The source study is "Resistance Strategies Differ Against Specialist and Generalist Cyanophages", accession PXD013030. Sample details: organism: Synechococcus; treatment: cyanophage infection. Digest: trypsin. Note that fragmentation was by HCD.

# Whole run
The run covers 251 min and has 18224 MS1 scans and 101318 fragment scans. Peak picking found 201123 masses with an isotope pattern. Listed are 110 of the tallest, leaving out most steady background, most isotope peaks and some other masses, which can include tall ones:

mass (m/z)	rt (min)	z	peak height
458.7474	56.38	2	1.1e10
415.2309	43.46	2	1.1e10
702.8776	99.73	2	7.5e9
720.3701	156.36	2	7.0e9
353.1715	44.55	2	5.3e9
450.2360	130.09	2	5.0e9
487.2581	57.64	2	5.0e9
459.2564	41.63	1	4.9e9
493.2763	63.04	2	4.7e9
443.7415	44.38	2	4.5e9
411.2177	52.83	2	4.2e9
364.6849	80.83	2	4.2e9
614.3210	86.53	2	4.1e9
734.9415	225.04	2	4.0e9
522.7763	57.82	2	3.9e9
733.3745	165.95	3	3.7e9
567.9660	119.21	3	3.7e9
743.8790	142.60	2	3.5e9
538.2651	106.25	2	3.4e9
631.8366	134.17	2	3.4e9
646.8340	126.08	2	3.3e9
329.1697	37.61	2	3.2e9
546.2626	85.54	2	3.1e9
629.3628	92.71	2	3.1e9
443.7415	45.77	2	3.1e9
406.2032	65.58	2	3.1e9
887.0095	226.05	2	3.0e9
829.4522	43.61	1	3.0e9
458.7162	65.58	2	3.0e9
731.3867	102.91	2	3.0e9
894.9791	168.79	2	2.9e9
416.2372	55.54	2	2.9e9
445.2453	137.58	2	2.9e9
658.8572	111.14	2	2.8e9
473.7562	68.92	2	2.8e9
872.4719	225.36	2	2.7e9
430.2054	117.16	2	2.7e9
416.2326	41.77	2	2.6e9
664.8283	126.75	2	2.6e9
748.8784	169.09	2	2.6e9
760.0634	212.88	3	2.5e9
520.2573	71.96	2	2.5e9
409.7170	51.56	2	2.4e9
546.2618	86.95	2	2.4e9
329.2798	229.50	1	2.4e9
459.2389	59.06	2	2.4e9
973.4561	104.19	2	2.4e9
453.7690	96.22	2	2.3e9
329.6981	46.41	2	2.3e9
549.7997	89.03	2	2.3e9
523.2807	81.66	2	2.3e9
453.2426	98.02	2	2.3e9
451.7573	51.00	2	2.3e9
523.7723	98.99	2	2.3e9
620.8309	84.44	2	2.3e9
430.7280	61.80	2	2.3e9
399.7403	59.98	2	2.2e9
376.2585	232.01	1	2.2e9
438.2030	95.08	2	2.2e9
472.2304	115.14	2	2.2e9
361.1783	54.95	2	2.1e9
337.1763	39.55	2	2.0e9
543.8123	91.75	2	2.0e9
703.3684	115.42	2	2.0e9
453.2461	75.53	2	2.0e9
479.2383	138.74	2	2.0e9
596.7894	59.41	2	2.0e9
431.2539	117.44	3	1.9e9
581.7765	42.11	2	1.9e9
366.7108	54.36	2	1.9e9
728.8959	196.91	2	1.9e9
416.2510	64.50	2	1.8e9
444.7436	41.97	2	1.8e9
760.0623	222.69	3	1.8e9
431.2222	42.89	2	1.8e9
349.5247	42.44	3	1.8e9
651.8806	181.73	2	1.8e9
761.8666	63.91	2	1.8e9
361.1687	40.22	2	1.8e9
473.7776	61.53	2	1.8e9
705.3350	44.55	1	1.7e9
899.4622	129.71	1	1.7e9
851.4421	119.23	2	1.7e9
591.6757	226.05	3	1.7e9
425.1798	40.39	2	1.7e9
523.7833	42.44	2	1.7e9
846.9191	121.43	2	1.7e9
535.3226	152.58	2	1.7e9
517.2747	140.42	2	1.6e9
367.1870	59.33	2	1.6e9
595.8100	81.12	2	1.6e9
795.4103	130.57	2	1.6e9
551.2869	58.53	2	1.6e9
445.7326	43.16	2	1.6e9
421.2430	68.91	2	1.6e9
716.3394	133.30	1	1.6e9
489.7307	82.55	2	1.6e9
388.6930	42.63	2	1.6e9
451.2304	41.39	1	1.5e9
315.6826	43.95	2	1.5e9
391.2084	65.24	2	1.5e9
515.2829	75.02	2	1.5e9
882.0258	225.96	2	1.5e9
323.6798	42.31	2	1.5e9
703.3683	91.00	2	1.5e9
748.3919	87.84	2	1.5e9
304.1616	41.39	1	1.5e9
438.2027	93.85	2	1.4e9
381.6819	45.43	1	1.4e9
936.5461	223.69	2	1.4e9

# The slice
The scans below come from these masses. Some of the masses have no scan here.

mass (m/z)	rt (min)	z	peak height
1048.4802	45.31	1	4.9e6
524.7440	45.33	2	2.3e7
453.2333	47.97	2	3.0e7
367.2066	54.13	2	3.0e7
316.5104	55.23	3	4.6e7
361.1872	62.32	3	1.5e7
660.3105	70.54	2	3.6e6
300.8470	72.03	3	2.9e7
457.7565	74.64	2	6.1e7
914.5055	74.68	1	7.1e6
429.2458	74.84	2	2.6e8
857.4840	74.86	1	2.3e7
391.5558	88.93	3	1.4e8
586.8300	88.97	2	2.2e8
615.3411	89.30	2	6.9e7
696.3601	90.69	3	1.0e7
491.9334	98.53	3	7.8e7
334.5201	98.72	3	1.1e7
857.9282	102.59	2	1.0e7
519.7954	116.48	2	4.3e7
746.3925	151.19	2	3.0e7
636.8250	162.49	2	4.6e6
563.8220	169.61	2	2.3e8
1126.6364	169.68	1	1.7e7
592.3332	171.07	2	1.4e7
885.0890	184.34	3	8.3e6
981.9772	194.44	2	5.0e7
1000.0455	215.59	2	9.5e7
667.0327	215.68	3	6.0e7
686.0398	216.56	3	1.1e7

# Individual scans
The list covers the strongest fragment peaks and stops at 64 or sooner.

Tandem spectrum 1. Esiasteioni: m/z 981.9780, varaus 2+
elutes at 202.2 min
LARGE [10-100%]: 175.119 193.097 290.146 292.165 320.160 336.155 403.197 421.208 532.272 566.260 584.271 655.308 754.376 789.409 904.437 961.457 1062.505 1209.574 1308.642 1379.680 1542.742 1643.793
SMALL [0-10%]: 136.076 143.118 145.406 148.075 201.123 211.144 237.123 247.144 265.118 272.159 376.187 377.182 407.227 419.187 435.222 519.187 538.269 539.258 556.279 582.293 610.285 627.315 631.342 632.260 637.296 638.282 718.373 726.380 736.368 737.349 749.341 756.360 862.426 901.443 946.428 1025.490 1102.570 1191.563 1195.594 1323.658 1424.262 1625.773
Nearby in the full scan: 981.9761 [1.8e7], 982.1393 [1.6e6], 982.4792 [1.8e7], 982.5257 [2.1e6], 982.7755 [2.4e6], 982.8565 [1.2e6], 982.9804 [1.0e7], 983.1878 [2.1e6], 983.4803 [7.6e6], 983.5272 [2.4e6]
Identified fragments: no assignments
Call: not identified

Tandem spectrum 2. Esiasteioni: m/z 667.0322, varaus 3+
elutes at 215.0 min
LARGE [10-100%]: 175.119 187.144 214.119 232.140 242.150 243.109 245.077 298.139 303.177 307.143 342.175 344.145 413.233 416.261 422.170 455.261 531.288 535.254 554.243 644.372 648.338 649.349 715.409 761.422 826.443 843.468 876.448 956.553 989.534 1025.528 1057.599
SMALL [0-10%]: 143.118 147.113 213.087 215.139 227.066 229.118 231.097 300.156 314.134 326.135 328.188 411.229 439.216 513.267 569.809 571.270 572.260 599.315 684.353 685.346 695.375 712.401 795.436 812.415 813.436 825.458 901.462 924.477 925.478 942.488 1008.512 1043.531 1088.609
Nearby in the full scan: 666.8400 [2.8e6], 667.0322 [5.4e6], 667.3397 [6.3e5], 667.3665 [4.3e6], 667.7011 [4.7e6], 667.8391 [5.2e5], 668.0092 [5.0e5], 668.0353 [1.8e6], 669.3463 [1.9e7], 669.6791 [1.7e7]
Identified fragments: y1 (175.12); y2 (232.14); y3 (303.18); y4 (416.26); y5 (531.29); y6 (644.37); y7 (715.41); y8 (843.47); y9 (956.55); y10 (1057.60); b2 (214.12); b3 (342.18); b4 (455.26); b6 (599.32); b7 (712.40); b9 (942.49); b10 (1043.53); y8-H2O (825.46); y8-NH3 (826.44); y8-H2O(2+) (413.23); b7-NH3 (695.38); b8-H2O (795.44); b9-H2O (924.48); b10-H2O (1025.53); int. LT-CO (187.14); int. TE-H2O (213.09); int. LT (215.14); int. ID (229.12); int. TE (231.10); int. QI (242.15); int. NQ (243.11); int. AID (300.16)
Call: VNQIGSLTETLQAIDLAGR
Estimated probability: 0.99
Other possibilities: -

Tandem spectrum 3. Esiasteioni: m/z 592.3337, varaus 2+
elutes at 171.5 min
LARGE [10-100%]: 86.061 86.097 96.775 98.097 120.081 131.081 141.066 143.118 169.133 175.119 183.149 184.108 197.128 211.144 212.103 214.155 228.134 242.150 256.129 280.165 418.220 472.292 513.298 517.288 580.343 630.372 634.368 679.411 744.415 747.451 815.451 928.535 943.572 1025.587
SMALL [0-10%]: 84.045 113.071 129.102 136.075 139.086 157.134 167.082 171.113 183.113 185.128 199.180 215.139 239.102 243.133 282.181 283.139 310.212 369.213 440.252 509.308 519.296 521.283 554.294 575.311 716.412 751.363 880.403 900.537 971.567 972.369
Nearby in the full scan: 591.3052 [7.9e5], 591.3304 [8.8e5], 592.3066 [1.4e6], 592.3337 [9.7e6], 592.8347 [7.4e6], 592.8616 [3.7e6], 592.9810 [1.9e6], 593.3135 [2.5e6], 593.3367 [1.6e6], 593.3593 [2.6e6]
Identified fragments: y1 (175.12); y3 (418.22); y4 (517.29); y5 (630.37); y6 (744.42); y7 (815.45); y8 (928.54); y9 (1025.59); y9(2+) (513.30); b2 (256.13); b3 (369.21); b4 (440.25); b5 (554.29); a1 (131.08); a2 (228.13); int. LA-CO (157.13); int. PL-CO (183.15); int. LA (185.13); int. PL (211.14); int. PLA (282.18); int. PLANL (509.31); immonium L/I (86.10)
Call: (cam)-TPLANLVGWR
Estimated probability: 0.85
Other possibilities: something else (prob. 0.15)

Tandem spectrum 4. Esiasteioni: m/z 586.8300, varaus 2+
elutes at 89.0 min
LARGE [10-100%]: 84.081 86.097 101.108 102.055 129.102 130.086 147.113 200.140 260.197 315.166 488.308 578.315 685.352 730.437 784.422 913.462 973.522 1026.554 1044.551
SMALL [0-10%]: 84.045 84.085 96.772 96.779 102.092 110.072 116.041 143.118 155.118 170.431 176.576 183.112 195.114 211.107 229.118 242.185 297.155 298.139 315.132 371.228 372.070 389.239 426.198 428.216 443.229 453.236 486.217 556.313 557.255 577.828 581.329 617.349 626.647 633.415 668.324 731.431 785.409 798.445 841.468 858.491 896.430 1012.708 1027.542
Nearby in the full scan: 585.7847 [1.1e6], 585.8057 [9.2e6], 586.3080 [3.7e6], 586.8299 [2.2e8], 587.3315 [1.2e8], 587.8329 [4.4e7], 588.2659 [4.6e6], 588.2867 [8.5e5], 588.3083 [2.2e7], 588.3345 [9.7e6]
Identified fragments: y1 (147.11); y2 (260.20); y3 (389.24); y4 (488.31); y5 (617.35); y6 (730.44); y7 (858.49); y8 (973.52); y9 (1044.55); b2 (200.14); b3 (315.17); b4 (443.23); b5 (556.31); b6 (685.35); b7 (784.42); b8 (913.46); b9 (1026.55); y1-H2O (129.10); y1-NH3 (130.09); y2-H2O (242.19); y3-H2O (371.23); y7-NH3 (841.47); y9-NH3 (1027.54); b2-NH3 (183.11); b3-H2O (297.16); b3-NH3 (298.14); b4-NH3 (426.20); b6-NH3 (668.32); b8-NH3 (896.43); a1 (101.11); parent-H2O(2+) (577.83); parent-NH3(2+) (578.32); int. EV-H2O (211.11); int. EV (229.12); int. ADQ (315.13); int. ADQL (428.22); int. DQLE (486.22); immonium E-H2O (84.05); immonium K-NH3 (84.08); immonium L/I (86.10); immonium E (102.06)
Call: KADQLEVELK
Estimated probability: 0.99
Other possibilities: -

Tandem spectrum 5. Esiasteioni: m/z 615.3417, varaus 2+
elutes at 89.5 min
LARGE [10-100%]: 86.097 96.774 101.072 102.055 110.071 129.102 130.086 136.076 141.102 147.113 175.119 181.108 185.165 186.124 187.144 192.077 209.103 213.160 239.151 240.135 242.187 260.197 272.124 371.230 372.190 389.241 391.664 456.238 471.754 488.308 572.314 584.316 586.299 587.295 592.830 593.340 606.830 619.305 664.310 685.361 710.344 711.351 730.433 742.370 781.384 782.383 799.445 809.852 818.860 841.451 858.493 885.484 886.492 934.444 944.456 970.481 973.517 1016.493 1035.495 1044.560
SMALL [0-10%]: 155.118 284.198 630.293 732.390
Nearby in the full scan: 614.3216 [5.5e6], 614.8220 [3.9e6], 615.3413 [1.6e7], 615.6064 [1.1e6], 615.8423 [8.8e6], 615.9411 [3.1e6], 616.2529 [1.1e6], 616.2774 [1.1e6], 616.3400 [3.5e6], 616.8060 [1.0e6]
Relative to scan 4, this peptide measures about 57.02 Da heavier. Recurring here: that scan's y1, y2, y3, y4, y6, y7, y8 and y9. Shifted by that mass: that scan's b3 to 372.19, b6 to 742.37, b7 to 841.45, b8 to 970.48.
Identified fragments: y1 (147.11); y2 (260.20); y3 (389.24); y4 (488.31); y6 (730.43); y7 (858.49); y8 (973.52); y9 (1044.56); b1 (186.12); b3 (372.19); b6 (742.37); b7 (841.45); b8 (970.48); y1-H2O (129.10); y1-NH3 (130.09); y2-H2O (242.19); y3-H2O (371.23); b2-H2O (239.15); b2-NH3 (240.14); parent-NH3(2+) (606.83); immonium L/I (86.10); immonium Q (101.07); immonium E (102.06)
Call: (cam)-KADQLEVELK
Estimated probability: 0.70
Other possibilities: K(cam)ADQLEVELK (prob. 0.20)
The doubt is over which residue is modified.

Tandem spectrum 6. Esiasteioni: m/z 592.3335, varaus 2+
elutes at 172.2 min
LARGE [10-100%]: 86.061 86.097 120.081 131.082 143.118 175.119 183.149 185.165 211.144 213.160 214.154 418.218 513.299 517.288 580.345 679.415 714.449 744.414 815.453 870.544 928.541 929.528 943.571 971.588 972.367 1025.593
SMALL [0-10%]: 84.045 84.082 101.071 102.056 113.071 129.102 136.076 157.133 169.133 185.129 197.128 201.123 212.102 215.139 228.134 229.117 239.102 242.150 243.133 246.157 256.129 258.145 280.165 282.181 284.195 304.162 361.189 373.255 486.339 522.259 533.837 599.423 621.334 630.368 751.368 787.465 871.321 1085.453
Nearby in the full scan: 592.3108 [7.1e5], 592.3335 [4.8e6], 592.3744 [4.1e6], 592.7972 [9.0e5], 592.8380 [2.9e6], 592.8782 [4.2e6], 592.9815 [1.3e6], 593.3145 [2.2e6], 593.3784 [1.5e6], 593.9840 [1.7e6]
Same precursor as scan 3. Shared peaks include scan 3's y3, y4, y5, y6, y7, y8, y9 and y9(2+).
Identified fragments: y1 (175.12); y3 (418.22); y4 (517.29); y5 (630.37); y6 (744.41); y7 (815.45); y8 (928.54); y9 (1025.59); y9(2+) (513.30); b2 (256.13); a1 (131.08); a2 (228.13); int. PLA (282.18); immonium L/I (86.10)
Call: (cam)-TPLANLVGWR
Estimated probability: 0.80
Other possibilities: something else (prob. 0.20)

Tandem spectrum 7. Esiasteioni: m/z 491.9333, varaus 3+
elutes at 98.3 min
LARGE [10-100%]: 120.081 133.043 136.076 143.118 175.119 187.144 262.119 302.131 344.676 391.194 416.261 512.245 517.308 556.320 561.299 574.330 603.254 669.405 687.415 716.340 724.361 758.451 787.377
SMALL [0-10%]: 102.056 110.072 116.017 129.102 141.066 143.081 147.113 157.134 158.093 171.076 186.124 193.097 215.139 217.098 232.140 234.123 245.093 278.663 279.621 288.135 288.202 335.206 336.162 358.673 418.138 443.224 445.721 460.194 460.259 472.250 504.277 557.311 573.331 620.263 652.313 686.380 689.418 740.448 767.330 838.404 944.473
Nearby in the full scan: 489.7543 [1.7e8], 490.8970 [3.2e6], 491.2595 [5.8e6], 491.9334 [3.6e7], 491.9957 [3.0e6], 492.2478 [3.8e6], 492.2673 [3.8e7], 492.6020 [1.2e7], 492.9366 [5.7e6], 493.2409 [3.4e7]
Identified fragments: y1 (175.12); y2 (288.20); y3 (416.26); y4 (517.31); y5 (574.33); y6 (687.42); y7 (758.45); b1 (186.12); b3 (443.22); b4 (603.25); b4(2+) (302.13); b5 (716.34); b5(2+) (358.67); b6 (787.38); y1-NH3 (158.09); y5-H2O (556.32); y5-H2O(2+) (278.66); y6-H2O (669.41); y6-H2O(2+) (335.21); y7-H2O (740.45); int. EQC(cam) (418.14); immonium E (102.06); immonium C(cam) (133.04)
Call: (cam)-KEQC(cam)LALGTQLR
Estimated probability: 0.40
Other possibilities: KE(cam)QC(cam)LALGTQLR (prob. 0.25); K(cam)EQC(cam)LALGTQLR (prob. 0.20); something else (prob. 0.15)
The doubt is over which residue is modified.

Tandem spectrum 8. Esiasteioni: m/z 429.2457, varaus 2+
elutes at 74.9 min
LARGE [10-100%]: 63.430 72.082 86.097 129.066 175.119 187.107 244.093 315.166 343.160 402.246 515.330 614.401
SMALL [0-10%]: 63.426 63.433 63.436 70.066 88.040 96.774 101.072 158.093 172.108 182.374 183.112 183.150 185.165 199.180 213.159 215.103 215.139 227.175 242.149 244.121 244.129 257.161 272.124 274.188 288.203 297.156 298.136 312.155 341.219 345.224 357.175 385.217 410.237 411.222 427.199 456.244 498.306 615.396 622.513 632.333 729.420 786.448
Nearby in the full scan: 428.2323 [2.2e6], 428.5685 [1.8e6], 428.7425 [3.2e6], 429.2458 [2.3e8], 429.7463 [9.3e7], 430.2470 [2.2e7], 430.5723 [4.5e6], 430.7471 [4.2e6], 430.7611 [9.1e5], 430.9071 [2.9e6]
Identified fragments: y1 (175.12); y2 (274.19); y3 (345.22); y4 (402.25); y5 (515.33); y6 (614.40); y7 (729.42); y8 (786.45); b2 (129.07); b3 (244.09); b4 (343.16); b5 (456.24); y1-NH3 (158.09); y2-NH3 (257.16); y4-NH3 (385.22); y5-NH3 (498.31); a2 (101.07); a4 (315.17); int. VI-CO (185.17); int. DV-CO (187.11); int. VI (213.16); int. DV (215.10); int. IGA (242.15); int. GDV (272.12); int. VIGA (341.22); immonium V (72.08); immonium L/I (86.10); immonium D (88.04)
Call: AGDVIGAVR
Estimated probability: 0.99
Other possibilities: -

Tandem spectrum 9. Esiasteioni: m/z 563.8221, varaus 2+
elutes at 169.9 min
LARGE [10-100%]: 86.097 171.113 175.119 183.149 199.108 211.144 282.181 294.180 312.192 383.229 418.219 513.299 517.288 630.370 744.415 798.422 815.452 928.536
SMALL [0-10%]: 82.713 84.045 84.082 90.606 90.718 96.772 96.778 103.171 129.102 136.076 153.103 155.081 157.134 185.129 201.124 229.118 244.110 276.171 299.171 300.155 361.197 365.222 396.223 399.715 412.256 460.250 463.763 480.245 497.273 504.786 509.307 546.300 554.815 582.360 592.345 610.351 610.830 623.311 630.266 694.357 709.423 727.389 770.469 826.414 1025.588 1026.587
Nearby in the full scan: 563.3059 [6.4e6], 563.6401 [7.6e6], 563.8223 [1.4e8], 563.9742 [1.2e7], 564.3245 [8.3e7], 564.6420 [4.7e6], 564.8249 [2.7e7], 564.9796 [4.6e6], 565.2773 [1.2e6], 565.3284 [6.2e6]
Against scan 3, this peptide measures about 57.02 Da lighter. The peaks in common include scan 3's y3, y4, y5, y6, y7, y8, y9 and y9(2+). Moved by the same mass: that scan's b2 to 199.11, b3 to 312.19, b4 to 383.23, b5 to 497.27.
Identified fragments: y1 (175.12); y2 (361.20); y3 (418.22); y4 (517.29); y5 (630.37); y6 (744.42); y7 (815.45); y8 (928.54); y9 (1025.59); y9(2+) (513.30); b2 (199.11); b3 (312.19); b4 (383.23); b5 (497.27); b6 (610.35); b7 (709.42); y6-NH3 (727.39); y7-NH3 (798.42); y7-NH3(2+) (399.72); y9-NH3(2+) (504.79); b3-H2O (294.18); b4-H2O (365.22); b5-NH3 (480.25); b6-H2O (592.35); a2 (171.11); a6 (582.36); parent-H2O(2+) (554.82); int. LA-CO (157.13); int. PL-CO (183.15); int. LA (185.13); int. PL (211.14); int. GW (244.11); int. PLA (282.18); int. LAN (299.17); int. PLAN (396.22); int. LANL (412.26); int. PLANL (509.31); immonium L/I (86.10); y9 M+1 (1026.59)
Call: TPLANLVGWR
Estimated probability: 0.99
Other possibilities: -

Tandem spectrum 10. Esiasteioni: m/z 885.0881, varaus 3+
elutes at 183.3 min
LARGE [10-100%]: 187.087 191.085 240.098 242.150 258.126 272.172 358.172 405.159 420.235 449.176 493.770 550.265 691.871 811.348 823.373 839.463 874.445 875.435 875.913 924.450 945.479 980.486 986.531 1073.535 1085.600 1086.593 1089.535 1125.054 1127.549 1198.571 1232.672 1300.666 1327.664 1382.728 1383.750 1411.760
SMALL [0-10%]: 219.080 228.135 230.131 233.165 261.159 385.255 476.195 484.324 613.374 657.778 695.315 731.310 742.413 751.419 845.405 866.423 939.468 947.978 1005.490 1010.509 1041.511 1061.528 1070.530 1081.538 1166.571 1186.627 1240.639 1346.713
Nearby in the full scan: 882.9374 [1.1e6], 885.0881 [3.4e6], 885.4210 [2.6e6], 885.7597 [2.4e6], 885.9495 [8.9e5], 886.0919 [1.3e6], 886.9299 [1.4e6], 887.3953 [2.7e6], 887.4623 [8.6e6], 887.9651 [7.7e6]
Identified fragments: y2 (272.17); y3 (385.26); y4 (484.32); y5 (613.37); y6 (742.41); y7 (839.46); y7(2+) (420.24); y8 (986.53); y8(2+) (493.77); y9 (1085.60); y10 (1232.67); y11 (1346.71); y15(2+) (947.98); y16(2+) (1005.49); y18(2+) (1089.54); y19(2+) (1125.05); y20(2+) (1198.57); b2 (258.13); b3 (405.16); b4 (476.20); y14-NH3(2+) (875.44); y15-NH3(2+) (939.47); y20-CH4SO(2+) (1166.57); b7-CH4SO (695.32); b8-CH4SO (823.37); a2 (230.13); int. M(ox)A-CO (191.09); int. M(ox)A (219.08)
Call: AWM(ox)APADQPH(cam)ENFVFPEEVLPR
Estimated probability: 0.55
Other possibilities: AWM(ox)APADQPHE(cam)NFVFPEEVLPR (prob. 0.15); something else (prob. 0.30)
The doubt is over which residue is modified.

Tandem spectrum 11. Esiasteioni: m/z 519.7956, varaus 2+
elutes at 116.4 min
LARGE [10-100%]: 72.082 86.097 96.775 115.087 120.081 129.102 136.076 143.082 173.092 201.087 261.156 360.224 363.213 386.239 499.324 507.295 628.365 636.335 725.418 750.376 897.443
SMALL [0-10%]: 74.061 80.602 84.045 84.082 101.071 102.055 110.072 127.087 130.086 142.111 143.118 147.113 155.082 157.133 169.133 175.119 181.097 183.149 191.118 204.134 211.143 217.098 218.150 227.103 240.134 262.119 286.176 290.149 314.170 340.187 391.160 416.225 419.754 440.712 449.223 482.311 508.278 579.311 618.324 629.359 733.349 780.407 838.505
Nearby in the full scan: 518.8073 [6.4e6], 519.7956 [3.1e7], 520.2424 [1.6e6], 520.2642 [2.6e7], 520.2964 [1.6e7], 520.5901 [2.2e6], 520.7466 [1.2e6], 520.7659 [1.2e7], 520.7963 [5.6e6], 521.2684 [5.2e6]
Identified fragments: y1 (147.11); y2 (218.15); y4 (386.24); y5 (499.32); y6 (628.37); y7 (725.42); y7(2+) (363.21); y8 (838.51); y8(2+) (419.75); b2 (201.09); b3 (314.17); y1-H2O (129.10); y1-NH3 (130.09); a2 (173.09); a3 (286.18); int. AA-CO (115.09); int. AA (143.08); int. LP-CO (183.15); int. LP (211.14); int. PE (227.10); int. PAA (240.13); int. ELP (340.19); int. PELPA (508.28); int. PELPAA (579.31); immonium E-H2O (84.05); immonium K-NH3 (84.08); immonium L/I (86.10); immonium E (102.06)
Call: AELPELPAAK
Estimated probability: 0.99
Other possibilities: -

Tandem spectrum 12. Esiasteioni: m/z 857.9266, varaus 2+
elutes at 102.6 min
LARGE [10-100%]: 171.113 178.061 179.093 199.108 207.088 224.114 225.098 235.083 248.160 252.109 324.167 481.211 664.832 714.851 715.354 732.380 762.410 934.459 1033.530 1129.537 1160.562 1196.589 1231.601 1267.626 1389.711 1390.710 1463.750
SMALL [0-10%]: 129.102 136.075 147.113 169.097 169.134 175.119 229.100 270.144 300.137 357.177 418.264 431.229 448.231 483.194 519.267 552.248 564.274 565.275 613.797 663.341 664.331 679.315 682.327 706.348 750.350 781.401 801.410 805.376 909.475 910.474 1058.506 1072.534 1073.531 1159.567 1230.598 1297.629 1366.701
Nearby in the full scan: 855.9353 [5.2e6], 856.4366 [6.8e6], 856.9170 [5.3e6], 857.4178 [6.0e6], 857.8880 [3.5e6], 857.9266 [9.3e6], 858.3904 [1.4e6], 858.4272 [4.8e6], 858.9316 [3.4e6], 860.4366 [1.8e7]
Identified fragments: y1 (175.12); y6 (564.27); y7 (663.34); y8 (762.41); y10 (934.46); y11 (1033.53); y12 (1196.59); y13 (1267.63); y15 (1463.75); y15(2+) (732.38); b2 (252.11); b4 (448.23); b5 (519.27); b6 (682.33); b7 (781.40); a2 (224.11); int. VA (171.11); int. PVAY (431.23); immonium Y (136.08)
Call: GH(cam)PVAYVGDVVGTGSSR
Estimated probability: 0.45
Other possibilities: (cam)-GHPVAYVGDVVGTGSSR (prob. 0.25); something else (prob. 0.30)
The doubt is over which residue is modified.

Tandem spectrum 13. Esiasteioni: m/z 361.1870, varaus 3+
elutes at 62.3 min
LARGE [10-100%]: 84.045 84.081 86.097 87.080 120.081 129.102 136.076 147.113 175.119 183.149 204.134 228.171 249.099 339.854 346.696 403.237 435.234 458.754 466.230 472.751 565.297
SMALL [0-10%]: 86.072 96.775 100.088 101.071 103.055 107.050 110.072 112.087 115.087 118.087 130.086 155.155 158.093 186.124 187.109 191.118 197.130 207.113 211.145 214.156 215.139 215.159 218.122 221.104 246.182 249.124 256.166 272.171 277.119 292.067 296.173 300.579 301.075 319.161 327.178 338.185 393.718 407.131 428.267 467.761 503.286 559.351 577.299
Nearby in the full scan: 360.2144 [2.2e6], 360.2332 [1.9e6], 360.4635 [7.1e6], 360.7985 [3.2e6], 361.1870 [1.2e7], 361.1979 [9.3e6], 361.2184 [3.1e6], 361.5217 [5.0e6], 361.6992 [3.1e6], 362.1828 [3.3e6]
Identified fragments: y1 (175.12); y2 (272.17); y3 (428.27); y4(2+) (296.17); y5(2+) (346.70); y6(2+) (403.24); y7(2+) (467.76); y1-NH3 (158.09); y5-NH3(2+) (338.19); y7-H2O(2+) (458.75); parent-CH4SO(3+) (339.85); immonium E-H2O (84.05); immonium L/I (86.10); immonium R-NH3 (112.09); immonium Y (136.08)
Call: M(ox)ELTYRPR
Estimated probability: 0.99
Other possibilities: -

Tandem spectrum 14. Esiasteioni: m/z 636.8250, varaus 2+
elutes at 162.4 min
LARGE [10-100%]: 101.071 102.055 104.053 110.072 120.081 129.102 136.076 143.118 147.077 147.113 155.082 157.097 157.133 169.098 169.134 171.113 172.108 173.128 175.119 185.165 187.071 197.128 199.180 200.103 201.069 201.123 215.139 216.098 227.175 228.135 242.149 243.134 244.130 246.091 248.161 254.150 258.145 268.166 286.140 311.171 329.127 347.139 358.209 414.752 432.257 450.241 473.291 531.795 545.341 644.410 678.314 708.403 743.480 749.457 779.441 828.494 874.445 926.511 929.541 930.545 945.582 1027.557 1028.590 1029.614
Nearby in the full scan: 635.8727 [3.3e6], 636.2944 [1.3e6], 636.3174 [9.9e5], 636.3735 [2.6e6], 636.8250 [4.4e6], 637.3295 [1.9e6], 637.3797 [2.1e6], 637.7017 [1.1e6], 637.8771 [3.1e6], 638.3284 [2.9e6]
Identified fragments: y4 (432.26); y5 (545.34); y6 (708.40); y7 (779.44); y8 (926.51); y9 (1027.56); b2 (246.09); b3 (347.14); y1-NH3 (172.11); y3-NH3 (358.21); b3-H2O (329.13); int. GSV (244.13); int. IGS (258.15); immonium M (104.05); immonium F (120.08); immonium Y (136.08)
Call: MNTFAYIGSVR(me)
Estimated probability: 0.35
Other possibilities: something else (prob. 0.65)

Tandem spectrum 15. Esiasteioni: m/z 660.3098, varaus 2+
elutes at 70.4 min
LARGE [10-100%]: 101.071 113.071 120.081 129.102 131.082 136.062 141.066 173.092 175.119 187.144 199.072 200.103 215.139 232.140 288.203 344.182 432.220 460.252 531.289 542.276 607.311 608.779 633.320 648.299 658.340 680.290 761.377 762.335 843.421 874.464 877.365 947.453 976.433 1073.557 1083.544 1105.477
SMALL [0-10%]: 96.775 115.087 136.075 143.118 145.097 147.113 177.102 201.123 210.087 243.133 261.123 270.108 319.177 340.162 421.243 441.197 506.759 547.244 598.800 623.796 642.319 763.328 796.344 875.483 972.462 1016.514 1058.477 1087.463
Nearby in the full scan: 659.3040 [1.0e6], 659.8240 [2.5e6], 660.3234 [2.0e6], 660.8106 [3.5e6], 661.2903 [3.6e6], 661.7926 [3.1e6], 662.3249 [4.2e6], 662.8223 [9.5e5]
Identified fragments: y1 (175.12); y2 (232.14); y4 (432.22); y5 (547.24); y6 (648.30); y7 (762.34); y8 (877.37); y9 (976.43); y10 (1105.48); b2 (215.14); b3 (344.18); y10-H2O (1087.46); a2 (187.14)
Call: TIEVN(deam)NTDAEGR
Estimated probability: 0.70
Other possibilities: TIEVNN(deam)TDAEGR (prob. 0.25)
The doubt is over which residue is modified.

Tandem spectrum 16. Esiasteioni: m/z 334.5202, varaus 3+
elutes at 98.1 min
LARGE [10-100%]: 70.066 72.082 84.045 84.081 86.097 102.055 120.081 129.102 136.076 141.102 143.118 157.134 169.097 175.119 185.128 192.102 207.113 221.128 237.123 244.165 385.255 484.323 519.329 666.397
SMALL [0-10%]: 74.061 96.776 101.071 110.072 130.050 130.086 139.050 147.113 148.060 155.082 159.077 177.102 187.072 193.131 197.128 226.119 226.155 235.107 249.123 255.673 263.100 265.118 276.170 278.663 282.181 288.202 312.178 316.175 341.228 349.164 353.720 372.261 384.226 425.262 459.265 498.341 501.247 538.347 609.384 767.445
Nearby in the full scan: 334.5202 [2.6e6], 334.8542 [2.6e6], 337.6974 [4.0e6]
Identified fragments: y1 (147.11); y1(2+) (74.06); y2 (244.17); y3 (372.26); y4 (519.33); y5 (666.40); y6 (767.45); y6(2+) (384.23); b2 (235.11); y1-H2O (129.10); y1-NH3 (130.09); y2-H2O (226.16); a2 (207.11); immonium P (70.07); immonium K-NH3 (84.08); immonium F (120.08); immonium Y (136.08)
Call: AYTFFKPK
Estimated probability: 0.99
Other possibilities: -

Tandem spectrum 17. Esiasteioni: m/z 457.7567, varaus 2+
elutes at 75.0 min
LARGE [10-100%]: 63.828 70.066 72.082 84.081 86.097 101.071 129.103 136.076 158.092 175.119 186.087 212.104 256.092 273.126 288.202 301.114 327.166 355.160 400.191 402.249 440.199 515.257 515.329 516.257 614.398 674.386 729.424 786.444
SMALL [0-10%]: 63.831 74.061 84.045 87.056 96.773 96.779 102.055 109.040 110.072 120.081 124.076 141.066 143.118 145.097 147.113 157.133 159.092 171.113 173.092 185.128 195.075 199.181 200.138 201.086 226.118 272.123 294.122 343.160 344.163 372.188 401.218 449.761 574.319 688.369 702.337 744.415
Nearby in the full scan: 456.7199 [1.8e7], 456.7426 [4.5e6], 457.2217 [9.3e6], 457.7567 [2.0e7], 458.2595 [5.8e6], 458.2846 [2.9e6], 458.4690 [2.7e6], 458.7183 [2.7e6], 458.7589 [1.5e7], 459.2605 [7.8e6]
Against scan 8, this peptide measures about 57.02 Da heavier. Recurring here: that scan's y1, y4, y5, y6, y7 and y8. Shifted by that mass: that scan's b2 to 186.09, b3 to 301.11.
Identified fragments: y1 (175.12); y4 (402.25); y5 (515.33); y6 (614.40); y7 (729.42); y8 (786.44); b2 (186.09); b3 (301.11); a1 (101.07); a2 (158.09); int. IG-CO (143.12); int. IG (171.11); int. GDV (272.12); immonium V (72.08); immonium L/I (86.10)
Call: (cam)-AGDVIGAVR
Estimated probability: 0.85
Other possibilities: something else (prob. 0.15)

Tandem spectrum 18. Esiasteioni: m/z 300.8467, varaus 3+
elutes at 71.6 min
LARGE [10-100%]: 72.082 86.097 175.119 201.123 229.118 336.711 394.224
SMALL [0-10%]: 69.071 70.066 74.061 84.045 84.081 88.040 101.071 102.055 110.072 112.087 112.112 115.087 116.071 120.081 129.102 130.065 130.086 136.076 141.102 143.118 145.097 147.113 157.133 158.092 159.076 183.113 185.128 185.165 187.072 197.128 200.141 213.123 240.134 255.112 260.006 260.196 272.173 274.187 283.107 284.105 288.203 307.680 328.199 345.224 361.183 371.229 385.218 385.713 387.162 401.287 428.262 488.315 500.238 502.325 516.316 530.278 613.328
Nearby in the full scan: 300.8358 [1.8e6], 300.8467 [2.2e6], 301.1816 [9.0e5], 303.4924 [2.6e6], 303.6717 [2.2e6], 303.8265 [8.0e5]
Identified fragments: y1 (175.12); y2 (288.20); y3 (401.29); y4 (516.32); y5(2+) (336.71); y6(2+) (394.22); b2 (229.12); b3 (385.22); b5 (613.33); y1-NH3 (158.09); y5-NH3(2+) (328.20); y6-NH3(2+) (385.71); a2 (201.12); int. DRD (387.16); immonium L/I (86.10); immonium D (88.04); immonium R-NH3 (112.09)
Call: LDRDILR
Estimated probability: 0.99
Other possibilities: -

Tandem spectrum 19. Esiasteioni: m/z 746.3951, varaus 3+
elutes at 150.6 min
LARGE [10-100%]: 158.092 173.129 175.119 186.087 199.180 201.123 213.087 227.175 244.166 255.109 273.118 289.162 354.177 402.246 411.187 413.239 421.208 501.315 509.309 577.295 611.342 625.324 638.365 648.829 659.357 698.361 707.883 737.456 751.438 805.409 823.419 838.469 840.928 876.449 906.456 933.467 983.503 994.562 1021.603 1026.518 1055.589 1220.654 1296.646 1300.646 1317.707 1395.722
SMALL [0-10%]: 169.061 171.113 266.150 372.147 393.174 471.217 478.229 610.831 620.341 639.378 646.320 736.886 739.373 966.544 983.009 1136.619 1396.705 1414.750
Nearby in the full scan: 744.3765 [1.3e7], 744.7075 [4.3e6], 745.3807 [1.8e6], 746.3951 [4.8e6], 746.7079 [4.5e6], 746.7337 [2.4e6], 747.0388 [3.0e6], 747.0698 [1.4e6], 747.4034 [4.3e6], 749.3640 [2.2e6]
Identified fragments: y2 (244.17); y5 (509.31); y7 (751.44); y8 (838.47); y10 (994.56); y12 (1220.65); y12(2+) (610.83); y13 (1317.71); y13(2+) (659.36); y14 (1414.75); y14(2+) (707.88); b2 (227.18); b4 (413.24); b6 (625.32); b8 (823.42); b13 (1300.65); y6-H2O (620.34); b8-H2O (805.41); a2 (199.18); int. SL-CO (173.13); int. SL (201.12); int. DP (213.09); int. PPA (266.15); int. PDPT (411.19); int. PPPE (421.21); int. PPPEG (478.23); int. PPPEGV (577.30)
Call: LIADPDPTPPPEGVSLEPPAPK
Estimated probability: 0.99
Other possibilities: -

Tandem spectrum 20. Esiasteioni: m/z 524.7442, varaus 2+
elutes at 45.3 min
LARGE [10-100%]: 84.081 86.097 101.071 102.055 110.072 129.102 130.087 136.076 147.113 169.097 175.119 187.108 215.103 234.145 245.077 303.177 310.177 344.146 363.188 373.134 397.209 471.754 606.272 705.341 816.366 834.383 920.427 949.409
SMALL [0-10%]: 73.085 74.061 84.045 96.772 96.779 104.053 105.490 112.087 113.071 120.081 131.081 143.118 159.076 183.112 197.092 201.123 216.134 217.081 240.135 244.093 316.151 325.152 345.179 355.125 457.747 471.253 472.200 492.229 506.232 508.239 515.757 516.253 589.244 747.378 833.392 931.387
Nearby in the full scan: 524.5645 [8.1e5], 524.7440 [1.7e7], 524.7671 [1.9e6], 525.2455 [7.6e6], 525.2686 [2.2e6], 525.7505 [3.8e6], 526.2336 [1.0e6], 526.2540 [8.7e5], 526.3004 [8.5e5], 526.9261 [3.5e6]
Identified fragments: y1 (147.11); y2 (234.15); y3 (363.19); y4 (492.23); y5 (606.27); y6 (705.34); y7 (834.38); y8 (949.41); b2 (215.10); b3 (344.15); y1-H2O (129.10); y1-NH3 (130.09); y2-H2O (216.13); y3-H2O (345.18); y5-NH3 (589.24); y7-H2O (816.37); b2-H2O (197.09); a2 (187.11); a3 (316.15); int. ES (217.08); int. NE (244.09); int. DE (245.08); int. NEE-H2O (355.13); int. NEE (373.13); int. EVNE (472.20); immonium E-H2O (84.05); immonium K-NH3 (84.08); immonium E (102.06)
Call: VDEVNEESK
Estimated probability: 0.99
Other possibilities: -

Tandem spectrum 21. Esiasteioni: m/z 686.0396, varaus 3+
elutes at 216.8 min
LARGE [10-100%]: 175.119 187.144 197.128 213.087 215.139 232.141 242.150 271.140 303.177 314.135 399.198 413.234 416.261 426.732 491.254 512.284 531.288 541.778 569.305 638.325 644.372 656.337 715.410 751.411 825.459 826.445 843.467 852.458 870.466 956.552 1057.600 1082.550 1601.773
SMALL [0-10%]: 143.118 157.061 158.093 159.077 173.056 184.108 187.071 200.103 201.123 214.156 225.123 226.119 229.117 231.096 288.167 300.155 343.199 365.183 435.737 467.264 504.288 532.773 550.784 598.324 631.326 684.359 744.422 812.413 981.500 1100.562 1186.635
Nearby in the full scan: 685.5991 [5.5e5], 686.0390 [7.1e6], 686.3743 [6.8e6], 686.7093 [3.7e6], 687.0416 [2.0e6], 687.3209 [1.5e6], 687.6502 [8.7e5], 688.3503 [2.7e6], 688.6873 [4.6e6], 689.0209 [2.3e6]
Compared with scan 2, the neutral mass is about 57.02 Da heavier. Recurring here: scan 2's y3, y4, y5, y6, y7, y8, y9 and y10. Shifted by that mass: scan 2's b2 to 271.14, b3 to 399.20, b4 to 512.28, b6 to 656.34, b10 to 1100.56.
Identified fragments: y1 (175.12); y2 (232.14); y3 (303.18); y4 (416.26); y5 (531.29); y6 (644.37); y7 (715.41); y8 (843.47); y9 (956.55); y10 (1057.60); y11 (1186.64); b2 (271.14); b3 (399.20); b4 (512.28); b5 (569.31); b6 (656.34); b8 (870.47); b10 (1100.56); y1-NH3 (158.09); y8-H2O (825.46); y8-NH3 (826.45); y8-H2O(2+) (413.23); b6-H2O (638.33); b7-H2O (751.41); b8-H2O (852.46); b9-H2O (981.50); b10-H2O (1082.55); int. LT-CO (187.14); int. LT-H2O (197.13); int. QA (200.10); int. SL (201.12); int. TE-H2O (213.09); int. QI-CO (214.16); int. LT (215.14); int. ID (229.12); int. TE (231.10); int. QI (242.15); int. AID (300.16); int. TLQ (343.20)
Call: (cam)-VNQIGSLTETLQAIDLAGR
Estimated probability: 0.70
Other possibilities: something else (prob. 0.30)

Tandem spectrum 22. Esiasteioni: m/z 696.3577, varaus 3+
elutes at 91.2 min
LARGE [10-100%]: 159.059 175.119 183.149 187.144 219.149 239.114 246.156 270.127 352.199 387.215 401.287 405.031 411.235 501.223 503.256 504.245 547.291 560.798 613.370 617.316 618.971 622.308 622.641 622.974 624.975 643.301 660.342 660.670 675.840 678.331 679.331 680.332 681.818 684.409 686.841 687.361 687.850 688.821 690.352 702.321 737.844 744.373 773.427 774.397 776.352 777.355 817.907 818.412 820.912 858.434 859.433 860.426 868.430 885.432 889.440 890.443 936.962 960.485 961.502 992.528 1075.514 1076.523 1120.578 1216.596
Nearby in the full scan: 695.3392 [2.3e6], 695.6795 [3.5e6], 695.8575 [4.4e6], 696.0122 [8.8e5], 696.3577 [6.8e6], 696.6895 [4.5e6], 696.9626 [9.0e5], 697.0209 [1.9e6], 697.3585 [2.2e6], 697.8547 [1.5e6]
Identified fragments: y1 (175.12); y3 (401.29); y5 (613.37); y6 (684.41); y7(2+) (411.24); y10 (992.53); y12 (1120.58); y12(2+) (560.80); y14(2+) (675.84); y15(2+) (744.37); y16(2+) (817.91); y17(2+) (868.43); y18(2+) (936.96); y18(3+) (624.98); b3 (352.20); b14(2+) (702.32); b15(2+) (737.84); y17-H2O(2+) (859.43); a2 (187.14); parent-H2O(3+) (690.35); y16(2+) M+1 (818.41)
Call: TIHTFHTEGAGGGHAPDIIR
Estimated probability: 0.90
Other possibilities: -

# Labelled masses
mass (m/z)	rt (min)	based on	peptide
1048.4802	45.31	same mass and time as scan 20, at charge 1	VDEVNEESK
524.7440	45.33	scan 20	VDEVNEESK
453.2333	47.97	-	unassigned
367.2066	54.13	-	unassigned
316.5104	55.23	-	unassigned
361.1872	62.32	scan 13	M(ox)ELTYRPR
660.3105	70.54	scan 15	TIEVN(deam)NTDAEGR (site uncertain)
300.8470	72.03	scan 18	LDRDILR
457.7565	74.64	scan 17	(cam)-AGDVIGAVR
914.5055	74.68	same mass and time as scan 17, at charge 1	(cam)-AGDVIGAVR
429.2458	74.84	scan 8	AGDVIGAVR
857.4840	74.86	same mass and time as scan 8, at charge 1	AGDVIGAVR
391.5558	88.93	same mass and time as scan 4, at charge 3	KADQLEVELK
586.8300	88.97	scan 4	KADQLEVELK
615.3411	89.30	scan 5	(cam)-KADQLEVELK (site uncertain)
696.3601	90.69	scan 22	TIHTFHTEGAGGGHAPDIIR
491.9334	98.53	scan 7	(cam)-KEQC(cam)LALGTQLR (site uncertain)
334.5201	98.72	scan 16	AYTFFKPK
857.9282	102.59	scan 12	GH(cam)PVAYVGDVVGTGSSR (only a guess)
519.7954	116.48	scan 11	AELPELPAAK
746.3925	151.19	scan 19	LIADPDPTPPPEGVSLEPPAPK
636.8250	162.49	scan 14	MNTFAYIGSVR(me) (only a guess)
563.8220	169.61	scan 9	TPLANLVGWR
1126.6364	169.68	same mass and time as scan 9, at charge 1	TPLANLVGWR
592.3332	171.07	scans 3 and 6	(cam)-TPLANLVGWR
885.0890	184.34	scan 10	AWM(ox)APADQPH(cam)ENFVFPEEVLPR (uncertain)
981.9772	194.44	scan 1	unassigned
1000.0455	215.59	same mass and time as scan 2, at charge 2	VNQIGSLTETLQAIDLAGR
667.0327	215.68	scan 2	VNQIGSLTETLQAIDLAGR
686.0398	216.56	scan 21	(cam)-VNQIGSLTETLQAIDLAGR (uncertain)